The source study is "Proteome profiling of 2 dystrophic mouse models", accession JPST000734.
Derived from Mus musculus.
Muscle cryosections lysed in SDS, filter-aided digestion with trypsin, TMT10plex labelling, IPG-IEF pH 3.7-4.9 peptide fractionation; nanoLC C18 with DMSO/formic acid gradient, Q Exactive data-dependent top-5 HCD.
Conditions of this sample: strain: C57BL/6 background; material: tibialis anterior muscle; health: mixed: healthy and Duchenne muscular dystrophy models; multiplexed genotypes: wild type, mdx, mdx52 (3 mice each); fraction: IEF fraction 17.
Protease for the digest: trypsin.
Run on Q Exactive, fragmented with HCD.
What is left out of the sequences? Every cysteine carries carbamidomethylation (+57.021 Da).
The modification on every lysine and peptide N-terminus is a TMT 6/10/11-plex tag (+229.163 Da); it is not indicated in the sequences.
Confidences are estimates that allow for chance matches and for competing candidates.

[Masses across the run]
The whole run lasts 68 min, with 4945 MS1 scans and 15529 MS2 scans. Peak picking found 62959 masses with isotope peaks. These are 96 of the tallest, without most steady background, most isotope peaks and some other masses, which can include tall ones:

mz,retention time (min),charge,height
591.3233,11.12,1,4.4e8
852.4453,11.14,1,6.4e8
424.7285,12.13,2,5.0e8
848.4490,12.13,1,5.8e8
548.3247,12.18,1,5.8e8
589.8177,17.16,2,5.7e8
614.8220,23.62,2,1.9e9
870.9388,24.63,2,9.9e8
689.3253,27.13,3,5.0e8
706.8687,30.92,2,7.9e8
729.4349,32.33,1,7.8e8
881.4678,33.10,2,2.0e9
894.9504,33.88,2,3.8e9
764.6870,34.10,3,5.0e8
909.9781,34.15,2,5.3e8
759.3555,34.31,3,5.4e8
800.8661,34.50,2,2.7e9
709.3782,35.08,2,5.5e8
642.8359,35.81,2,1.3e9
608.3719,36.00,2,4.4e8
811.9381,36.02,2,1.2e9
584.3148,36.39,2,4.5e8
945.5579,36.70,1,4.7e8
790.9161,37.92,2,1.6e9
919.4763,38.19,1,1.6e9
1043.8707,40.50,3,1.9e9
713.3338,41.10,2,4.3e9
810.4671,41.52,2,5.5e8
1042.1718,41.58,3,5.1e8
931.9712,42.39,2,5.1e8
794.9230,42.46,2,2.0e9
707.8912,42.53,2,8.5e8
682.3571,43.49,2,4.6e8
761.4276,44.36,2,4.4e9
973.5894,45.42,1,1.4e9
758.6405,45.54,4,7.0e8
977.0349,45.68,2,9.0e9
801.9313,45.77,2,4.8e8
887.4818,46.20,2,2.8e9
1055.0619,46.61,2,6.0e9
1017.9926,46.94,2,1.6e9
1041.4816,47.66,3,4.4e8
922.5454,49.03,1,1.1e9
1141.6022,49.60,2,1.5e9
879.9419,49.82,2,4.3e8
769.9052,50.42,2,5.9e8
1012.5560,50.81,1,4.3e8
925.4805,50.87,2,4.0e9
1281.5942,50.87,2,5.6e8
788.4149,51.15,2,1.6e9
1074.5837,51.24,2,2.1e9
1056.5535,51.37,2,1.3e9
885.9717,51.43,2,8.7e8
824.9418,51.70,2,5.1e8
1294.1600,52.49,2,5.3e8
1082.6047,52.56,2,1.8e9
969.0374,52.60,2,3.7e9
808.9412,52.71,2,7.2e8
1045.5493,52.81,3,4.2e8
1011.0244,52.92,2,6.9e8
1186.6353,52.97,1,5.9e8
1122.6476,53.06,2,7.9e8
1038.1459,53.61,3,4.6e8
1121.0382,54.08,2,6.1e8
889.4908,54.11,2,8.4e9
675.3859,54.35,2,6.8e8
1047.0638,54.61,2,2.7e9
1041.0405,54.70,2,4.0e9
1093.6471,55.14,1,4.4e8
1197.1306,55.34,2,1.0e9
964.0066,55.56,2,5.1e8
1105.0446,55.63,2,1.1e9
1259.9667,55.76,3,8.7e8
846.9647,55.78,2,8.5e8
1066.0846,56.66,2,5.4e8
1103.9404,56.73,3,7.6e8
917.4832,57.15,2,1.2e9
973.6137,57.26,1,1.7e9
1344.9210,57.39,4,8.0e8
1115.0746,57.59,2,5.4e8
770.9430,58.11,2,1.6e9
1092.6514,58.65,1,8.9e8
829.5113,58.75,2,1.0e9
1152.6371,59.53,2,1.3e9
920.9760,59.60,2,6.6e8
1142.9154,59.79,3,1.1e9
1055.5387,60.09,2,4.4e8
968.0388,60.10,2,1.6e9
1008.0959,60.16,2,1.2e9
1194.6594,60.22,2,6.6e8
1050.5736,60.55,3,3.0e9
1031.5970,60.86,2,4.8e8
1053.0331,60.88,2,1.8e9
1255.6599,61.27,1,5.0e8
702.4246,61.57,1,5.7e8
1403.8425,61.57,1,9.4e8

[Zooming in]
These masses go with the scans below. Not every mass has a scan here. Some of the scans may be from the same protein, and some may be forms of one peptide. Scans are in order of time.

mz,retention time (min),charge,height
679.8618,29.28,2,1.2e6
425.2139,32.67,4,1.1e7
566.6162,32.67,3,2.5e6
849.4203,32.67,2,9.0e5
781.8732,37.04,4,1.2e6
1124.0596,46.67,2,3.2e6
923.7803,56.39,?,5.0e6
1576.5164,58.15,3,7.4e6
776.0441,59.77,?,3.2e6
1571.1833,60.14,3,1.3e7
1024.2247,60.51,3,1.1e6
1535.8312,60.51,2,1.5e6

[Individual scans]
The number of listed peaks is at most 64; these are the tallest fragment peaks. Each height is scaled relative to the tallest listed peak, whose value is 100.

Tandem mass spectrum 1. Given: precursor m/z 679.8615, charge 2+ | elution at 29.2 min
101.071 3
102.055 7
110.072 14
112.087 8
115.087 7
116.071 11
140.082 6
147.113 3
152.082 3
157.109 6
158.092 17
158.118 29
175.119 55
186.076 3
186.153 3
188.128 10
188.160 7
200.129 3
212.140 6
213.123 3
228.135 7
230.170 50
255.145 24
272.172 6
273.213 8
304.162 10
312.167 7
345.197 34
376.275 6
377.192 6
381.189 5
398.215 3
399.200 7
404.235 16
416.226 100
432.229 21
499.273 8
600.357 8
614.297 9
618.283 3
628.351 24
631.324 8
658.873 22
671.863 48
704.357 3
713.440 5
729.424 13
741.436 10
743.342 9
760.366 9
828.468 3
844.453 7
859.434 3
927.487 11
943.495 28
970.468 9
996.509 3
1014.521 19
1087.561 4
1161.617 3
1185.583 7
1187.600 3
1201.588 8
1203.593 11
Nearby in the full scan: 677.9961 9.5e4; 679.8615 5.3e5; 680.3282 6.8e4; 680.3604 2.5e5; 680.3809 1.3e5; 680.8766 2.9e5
ID: DSPVLSN(deam)SGPR
Assignment confidence: high, 99%
Protein: Endoplasmic reticulum transmembrane helix translocase (Atp13a1, Q9EPE9)
Identified fragments: [(416.226, "y4"), (175.119, "y1"), (230.170, "cleaved tag"), (345.197, "b1"), (943.495, "b7"), (628.351, "b4"), (255.145, "y2-NH3"), (432.229, "b2"), (1014.521, "y10"), (158.092, "y1-NH3"), (404.235, "a2"), (927.487, "y9"), (741.436, "b5"), (600.357, "a4"), (112.087, "immonium R-NH3"), (312.167, "y3-NH3"), (399.200, "y4-NH3"), (272.172, "y2"), (157.109, "y1-H2O"), (713.440, "a5"), (398.215, "y4-H2O"), (828.468, "b6"), (618.283, "y6"), (996.509, "y10-H2O")]

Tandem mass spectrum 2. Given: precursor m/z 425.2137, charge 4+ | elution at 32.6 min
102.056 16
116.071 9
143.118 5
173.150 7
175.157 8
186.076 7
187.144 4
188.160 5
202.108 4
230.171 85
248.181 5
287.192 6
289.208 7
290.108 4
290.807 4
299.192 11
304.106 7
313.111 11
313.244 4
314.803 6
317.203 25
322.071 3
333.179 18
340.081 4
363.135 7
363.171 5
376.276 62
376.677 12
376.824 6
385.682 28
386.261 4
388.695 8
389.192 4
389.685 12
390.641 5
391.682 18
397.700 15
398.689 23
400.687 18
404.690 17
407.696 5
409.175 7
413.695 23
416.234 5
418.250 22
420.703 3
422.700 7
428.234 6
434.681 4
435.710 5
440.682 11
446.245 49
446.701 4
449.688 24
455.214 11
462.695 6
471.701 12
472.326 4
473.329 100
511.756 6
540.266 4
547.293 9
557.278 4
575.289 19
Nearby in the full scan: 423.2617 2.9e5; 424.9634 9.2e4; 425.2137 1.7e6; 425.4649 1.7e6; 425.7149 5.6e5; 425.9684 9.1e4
ID: SEETLDEGPPK with a calcium ion in place of two protons (+37.947 Da); the site is not settled
Assignment confidence: fairly high, 90%
Protein: Peptidyl-prolyl cis-trans isomerase FKBP3 (Fkbp3, Q62446)
Identified fragments: [(473.329, "y2"), (230.171, "cleaved tag"), (376.276, "y1"), (446.245, "b2"), (317.203, "b1"), (418.250, "a2"), (575.289, "b3"), (102.056, "immonium E"), (397.700, "y5^2"), (455.214, "y6^2"), (547.293, "a3"), (388.695, "y5-H2O^2"), (289.208, "a1"), (428.234, "b2-H2O"), (511.756, "y7^2"), (557.278, "b3-H2O"), (446.701, "y6-NH3^2"), (322.071, "int E(ca)GP")]

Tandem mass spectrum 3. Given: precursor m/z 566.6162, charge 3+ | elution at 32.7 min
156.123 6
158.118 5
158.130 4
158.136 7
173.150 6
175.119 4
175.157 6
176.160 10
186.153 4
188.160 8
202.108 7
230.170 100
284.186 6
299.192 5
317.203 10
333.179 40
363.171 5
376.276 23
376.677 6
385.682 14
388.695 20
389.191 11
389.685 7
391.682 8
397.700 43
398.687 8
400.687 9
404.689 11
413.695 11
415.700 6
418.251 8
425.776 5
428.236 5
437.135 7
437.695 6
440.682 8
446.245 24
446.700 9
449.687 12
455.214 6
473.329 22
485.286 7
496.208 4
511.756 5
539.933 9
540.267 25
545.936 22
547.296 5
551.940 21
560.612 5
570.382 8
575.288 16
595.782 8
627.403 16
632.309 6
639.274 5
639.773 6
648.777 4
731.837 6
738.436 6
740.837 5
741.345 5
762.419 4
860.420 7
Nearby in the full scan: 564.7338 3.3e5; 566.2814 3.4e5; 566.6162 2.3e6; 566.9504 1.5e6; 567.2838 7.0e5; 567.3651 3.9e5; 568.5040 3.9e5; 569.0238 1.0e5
Same neutral mass as scan 2, at another charge and at about the same time. Recurring here: scan 2's b1, b2, b3, y1, y2, y5^2, y6^2 and y7^2.
ID: SEETLDEGPPK and a calcium ion in place of two protons (+37.947 Da), position not fixed by the fragments
Assignment confidence: fairly high, 90%
Protein: Peptidyl-prolyl cis-trans isomerase FKBP3 (Fkbp3, Q62446)
Identified fragments: [(230.170, "cleaved tag"), (397.700, "y5^2"), (446.245, "b2"), (376.276, "y1"), (473.329, "y2"), (388.695, "y5-H2O^2"), (575.288, "b3"), (627.403, "y4"), (389.191, "y5-NH3^2"), (317.203, "b1"), (446.700, "y6-NH3^2"), (570.382, "y3"), (418.251, "a2"), (455.214, "y6^2"), (547.296, "a3"), (428.236, "b2-H2O"), (511.756, "y7^2"), (560.612, "p-H2O^3")]

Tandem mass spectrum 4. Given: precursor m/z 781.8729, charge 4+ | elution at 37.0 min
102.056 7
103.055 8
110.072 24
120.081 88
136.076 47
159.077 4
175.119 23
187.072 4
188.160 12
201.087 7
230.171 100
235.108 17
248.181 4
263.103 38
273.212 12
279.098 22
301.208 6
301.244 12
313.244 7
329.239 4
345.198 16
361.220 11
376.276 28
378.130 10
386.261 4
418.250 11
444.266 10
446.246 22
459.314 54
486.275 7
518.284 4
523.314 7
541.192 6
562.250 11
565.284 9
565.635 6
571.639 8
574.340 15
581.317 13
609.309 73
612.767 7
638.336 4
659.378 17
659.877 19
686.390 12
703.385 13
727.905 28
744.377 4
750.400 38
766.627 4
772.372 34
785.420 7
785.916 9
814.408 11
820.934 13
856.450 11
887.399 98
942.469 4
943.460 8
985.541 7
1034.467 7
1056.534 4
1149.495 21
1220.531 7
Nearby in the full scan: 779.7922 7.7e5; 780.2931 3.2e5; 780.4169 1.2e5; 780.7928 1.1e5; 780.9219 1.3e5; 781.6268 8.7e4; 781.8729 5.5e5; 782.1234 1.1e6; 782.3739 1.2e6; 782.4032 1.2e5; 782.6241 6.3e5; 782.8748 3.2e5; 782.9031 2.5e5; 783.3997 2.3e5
ID: DTYYDFDAEAADHKQEEDM(ox)K
Assignment confidence: high, 99%
Protein: Transcription elongation factor SPT6 (Supt6h, Q62383)
Identified fragments: [(230.171, "cleaved tag"), (887.399, "b5"), (120.081, "immonium F"), (609.309, "b3"), (459.314, "y2-CH4SO"), (136.076, "immonium Y"), (263.103, "int DF"), (772.372, "b4"), (376.276, "y1"), (110.072, "immonium H"), (446.246, "b2"), (279.098, "int YD"), (1149.495, "b7"), (235.108, "int DF-CO"), (345.198, "b1"), (574.340, "y3-CH4SO"), (703.385, "y4-CH4SO"), (581.317, "a3"), (418.250, "a2"), (378.130, "int DFD"), (102.056, "immonium E"), (1220.531, "b8"), (201.087, "int AE"), (523.314, "y2"), (1034.467, "b6"), (541.192, "int YDFD"), (744.377, "a4"), (638.336, "y3"), (159.077, "int DA-CO"), (187.072, "int DA")]

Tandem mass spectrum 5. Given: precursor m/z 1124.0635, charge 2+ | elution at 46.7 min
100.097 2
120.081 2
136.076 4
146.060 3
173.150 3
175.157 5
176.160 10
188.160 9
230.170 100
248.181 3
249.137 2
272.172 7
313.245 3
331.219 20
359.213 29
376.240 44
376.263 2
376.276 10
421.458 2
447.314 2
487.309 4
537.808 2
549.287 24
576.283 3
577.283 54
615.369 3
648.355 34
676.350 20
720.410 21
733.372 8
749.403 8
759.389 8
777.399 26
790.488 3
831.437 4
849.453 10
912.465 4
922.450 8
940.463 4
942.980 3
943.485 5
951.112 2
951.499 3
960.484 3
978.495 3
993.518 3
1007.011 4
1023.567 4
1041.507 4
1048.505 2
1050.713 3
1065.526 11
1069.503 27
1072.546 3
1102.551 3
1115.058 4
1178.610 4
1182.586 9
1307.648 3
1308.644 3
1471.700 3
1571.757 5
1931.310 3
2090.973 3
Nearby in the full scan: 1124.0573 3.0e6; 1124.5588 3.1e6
ID: EW(diox)VTYEISEEKQES
Assignment confidence: fairly high, 90%
Protein: Thiosulfate sulfurtransferase/rhodanese-like domain-containing protein 3 (Tstd3, Q9D0B5)
Identified fragments: [(230.170, "cleaved tag"), (577.283, "b2"), (648.355, "a3"), (359.213, "b1"), (1069.503, "b6"), (777.399, "b4"), (549.287, "a2"), (720.410, "y4"), (331.219, "a1"), (676.350, "b3"), (1065.526, "y7"), (849.453, "y5"), (1182.586, "b7"), (759.389, "b4-H2O"), (749.403, "a4"), (922.450, "b5-H2O"), (1571.757, "y11"), (943.485, "b11^2+i"), (1041.507, "a6"), (136.076, "immonium Y"), (1007.011, "b12^2"), (912.465, "a5"), (1115.058, "p-H2O^2"), (940.463, "b5"), (487.309, "int EK"), (1178.610, "y8"), (831.437, "y5-H2O"), (1308.644, "y9+i"), (1307.648, "y9"), (615.369, "int EKQ"), (978.495, "y6"), (960.484, "y6-H2O"), (942.980, "b11^2"), (1048.505, "y7-NH3")]

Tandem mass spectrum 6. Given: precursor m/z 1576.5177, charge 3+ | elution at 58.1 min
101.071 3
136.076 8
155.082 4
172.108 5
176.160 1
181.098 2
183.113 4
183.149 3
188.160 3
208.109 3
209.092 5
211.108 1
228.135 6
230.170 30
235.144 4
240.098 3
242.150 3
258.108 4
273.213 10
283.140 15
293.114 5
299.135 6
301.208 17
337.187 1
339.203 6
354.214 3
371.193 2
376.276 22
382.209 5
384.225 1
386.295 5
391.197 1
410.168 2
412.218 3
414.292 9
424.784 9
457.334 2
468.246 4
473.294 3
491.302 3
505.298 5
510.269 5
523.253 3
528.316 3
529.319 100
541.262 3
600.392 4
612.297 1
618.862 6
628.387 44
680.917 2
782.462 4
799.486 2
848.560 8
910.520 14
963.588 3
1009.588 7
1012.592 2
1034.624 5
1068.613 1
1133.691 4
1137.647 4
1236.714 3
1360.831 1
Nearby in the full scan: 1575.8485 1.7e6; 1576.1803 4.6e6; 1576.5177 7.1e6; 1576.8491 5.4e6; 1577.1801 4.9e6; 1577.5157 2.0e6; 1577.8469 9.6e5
ID: AIDVPGQVQVYELQPSNLEAEQPLQEIM(ox)GAVVADKDK as its M+2 isotope
Assignment confidence: medium, 70%
Close rivals: AIDVPGQVQVYELQPSNLEAEQP(ox)LQEIMGAVVADKDK as its M+2 isotope [very low, 10%]; AIDVPGQVQVYELQP(ox)SNLEAEQPLQEIMGAVVADKDK as its M+2 isotope [very low, 10%]; another sequence or form [very low, 10%]
Protein: BAG family molecular chaperone regulator 3 (Bag3, Q9JLV1)
Identified fragments (first sequence): [(529.319, "b3"), (628.387, "b4"), (230.170, "cleaved tag"), (376.276, "y1"), (301.208, "b1"), (283.140, "int PGQ"), (910.520, "b7"), (273.213, "a1"), (424.784, "y3^2"), (414.292, "b2"), (136.076, "immonium Y"), (848.560, "y3"), (1009.588, "b8"), (299.135, "int PSN"), (228.135, "int QV"), (339.203, "int LQP"), (293.114, "int YE"), (382.209, "int VPGQ"), (1034.624, "y5"), (386.295, "a2"), (510.269, "int PGQVQ"), (600.392, "a4"), (1137.647, "b9"), (155.082, "int PG"), (1133.691, "y6"), (782.462, "b6"), (258.108, "int EQ"), (468.246, "int ELQP"), (101.071, "immonium Q"), (242.150, "int LQ"), (541.262, "int PSNLE"), (412.218, "int PSNL"), (1236.714, "b10"), (473.294, "y2-H2O"), (240.098, "int EQ-H2O"), (491.302, "y2"), (963.588, "y4"), (680.917, "y9^2"), (371.193, "int ELQ"), (612.297, "int PSNLEA"), (1360.831, "y9"), (391.197, "int QVY")]

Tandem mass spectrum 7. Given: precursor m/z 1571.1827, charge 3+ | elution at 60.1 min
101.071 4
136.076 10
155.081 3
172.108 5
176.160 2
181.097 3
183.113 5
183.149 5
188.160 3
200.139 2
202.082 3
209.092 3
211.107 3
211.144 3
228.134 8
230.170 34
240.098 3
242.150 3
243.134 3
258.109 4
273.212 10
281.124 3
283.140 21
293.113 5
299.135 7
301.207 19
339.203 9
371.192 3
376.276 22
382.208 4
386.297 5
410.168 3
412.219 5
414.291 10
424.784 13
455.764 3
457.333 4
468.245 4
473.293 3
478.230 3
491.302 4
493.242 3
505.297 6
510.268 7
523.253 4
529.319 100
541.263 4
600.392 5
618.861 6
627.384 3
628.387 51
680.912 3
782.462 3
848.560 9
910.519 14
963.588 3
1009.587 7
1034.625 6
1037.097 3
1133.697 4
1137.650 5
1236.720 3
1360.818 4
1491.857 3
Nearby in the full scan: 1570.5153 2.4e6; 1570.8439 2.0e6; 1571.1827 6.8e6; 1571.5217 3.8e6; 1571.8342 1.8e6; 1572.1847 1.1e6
ID: AIDVPGQVQVYELQPSNLEAEQPLQEIMGAVVADKDK as its M+2 isotope
Assignment confidence: low, 40%
Close rivals: AIDVPGQVQVYELQPSN(deam)LEAEQPLQEIMGAVVADKDK as its M+1 isotope [very low, 20%]; AIDVPGQVQVYELQPSNLEAEQPLQ(deam)EIMGAVVADKDK as its M+1 isotope [very low, 20%]; AIDVPGQVQVYELQ(deam)PSNLEAEQPLQEIMGAVVADKDK as its M+1 isotope [very low, 5%]; another sequence or form [very low, 15%]
Protein: BAG family molecular chaperone regulator 3 (Bag3, Q9JLV1)
Identified fragments (first sequence): [(529.319, "b3"), (628.387, "b4"), (230.170, "cleaved tag"), (376.276, "y1"), (283.140, "int PGQ"), (301.207, "b1"), (910.519, "b7"), (424.784, "y3^2"), (136.076, "immonium Y"), (414.291, "b2"), (273.212, "a1"), (848.560, "y3"), (339.203, "int LQP"), (228.134, "int QV"), (1009.587, "b8"), (299.135, "int PSN"), (510.268, "int PGQVQ"), (1034.625, "y5"), (293.113, "int YE"), (183.149, "int PL-CO"), (600.392, "a4"), (1137.650, "b9"), (386.297, "a2"), (412.219, "int PSNL"), (1360.818, "y9"), (468.245, "int ELQP"), (382.208, "int VPGQ"), (491.302, "y2"), (101.071, "immonium Q"), (1133.697, "y6"), (258.109, "int EQ"), (541.263, "int PSNLE"), (963.588, "y4"), (202.082, "int SN"), (1236.720, "b10"), (782.462, "b6"), (155.081, "int PG"), (371.192, "int ELQ"), (680.912, "y9^2"), (281.124, "int PSN-H2O"), (473.293, "y2-H2O"), (240.098, "int EQ-H2O"), (211.144, "int PL"), (243.134, "int EL"), (242.150, "int LQ"), (1491.857, "y10"), (200.139, "int QV-CO")]

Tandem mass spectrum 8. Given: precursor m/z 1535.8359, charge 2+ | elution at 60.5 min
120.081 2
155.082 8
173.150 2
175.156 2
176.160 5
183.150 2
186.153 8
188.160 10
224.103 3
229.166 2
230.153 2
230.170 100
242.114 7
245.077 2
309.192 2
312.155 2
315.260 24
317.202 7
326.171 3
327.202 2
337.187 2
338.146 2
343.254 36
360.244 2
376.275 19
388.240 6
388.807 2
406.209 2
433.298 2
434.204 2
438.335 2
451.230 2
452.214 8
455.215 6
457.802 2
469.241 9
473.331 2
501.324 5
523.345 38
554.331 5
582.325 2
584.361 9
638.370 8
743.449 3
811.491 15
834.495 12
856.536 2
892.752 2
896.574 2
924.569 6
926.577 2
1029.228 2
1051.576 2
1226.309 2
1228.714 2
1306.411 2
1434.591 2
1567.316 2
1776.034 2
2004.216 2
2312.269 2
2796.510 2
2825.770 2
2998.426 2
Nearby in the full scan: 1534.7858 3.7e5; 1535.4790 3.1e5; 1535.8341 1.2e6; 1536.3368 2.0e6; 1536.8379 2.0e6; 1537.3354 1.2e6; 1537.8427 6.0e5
ID: IPGSINIPLDEVGEALQM(ox)NPVDFK
Assignment confidence: fairly high, 90%
Protein: Thiosulfate sulfurtransferase/rhodanese-like domain-containing protein 3 (Tstd3, Q9D0B5)
Identified fragments: [(230.170, "cleaved tag"), (523.345, "y2"), (343.254, "b1"), (315.260, "a1"), (376.275, "y1"), (811.491, "b6"), (834.495, "y5"), (469.241, "int PGSIN"), (584.361, "b4"), (638.370, "y3"), (242.114, "int PGS"), (924.569, "b7"), (455.215, "int PLDE"), (326.171, "int PLD"), (224.103, "int PGS-H2O"), (582.325, "int PGSINI"), (896.574, "a7"), (120.081, "immonium F"), (312.155, "int PVD")]

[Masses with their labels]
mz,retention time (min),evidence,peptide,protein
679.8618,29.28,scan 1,DSPVLSN(deam)SGPR,Atp13a1
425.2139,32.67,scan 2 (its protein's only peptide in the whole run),"SEETLDEGPPK and a calcium ion in place of two protons (+37.947 Da), position not fixed by the fragments",Fkbp3 (rests on one peptide)
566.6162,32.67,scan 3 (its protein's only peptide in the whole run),SEETLDEGPPK with a calcium ion in place of two protons (+37.947 Da) (unlocalised),Fkbp3 (rests on one peptide)
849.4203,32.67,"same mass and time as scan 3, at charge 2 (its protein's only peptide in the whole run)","SEETLDEGPPK and a calcium ion in place of two protons (+37.947 Da), position not fixed by the fragments",Fkbp3 (rests on one peptide)
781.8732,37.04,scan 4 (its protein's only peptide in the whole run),DTYYDFDAEAADHKQEEDM(ox)K,Supt6h (rests on one peptide)
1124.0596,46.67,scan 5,EW(diox)VTYEISEEKQES,Tstd3
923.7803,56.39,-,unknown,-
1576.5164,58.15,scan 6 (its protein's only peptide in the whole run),AIDVPGQVQVYELQPSNLEAEQPLQEIM(ox)GAVVADKDK as its M+2 isotope (site uncertain),Bag3 (rests on one peptide)
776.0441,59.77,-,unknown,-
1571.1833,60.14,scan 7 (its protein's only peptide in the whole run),AIDVPGQVQVYELQPSNLEAEQPLQEIMGAVVADKDK as its M+2 isotope (uncertain),Bag3 (rests on one peptide)
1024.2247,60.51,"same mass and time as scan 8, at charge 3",IPGSINIPLDEVGEALQM(ox)NPVDFK,Tstd3
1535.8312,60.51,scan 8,IPGSINIPLDEVGEALQM(ox)NPVDFK,Tstd3

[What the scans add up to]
- Scans 5 and 8: 2 peptides of Thiosulfate sulfurtransferase/rhodanese-like domain-containing protein 3 (Tstd3, Q9D0B5). These scans cover residues 73-96 and 144-157 of its 157 residues.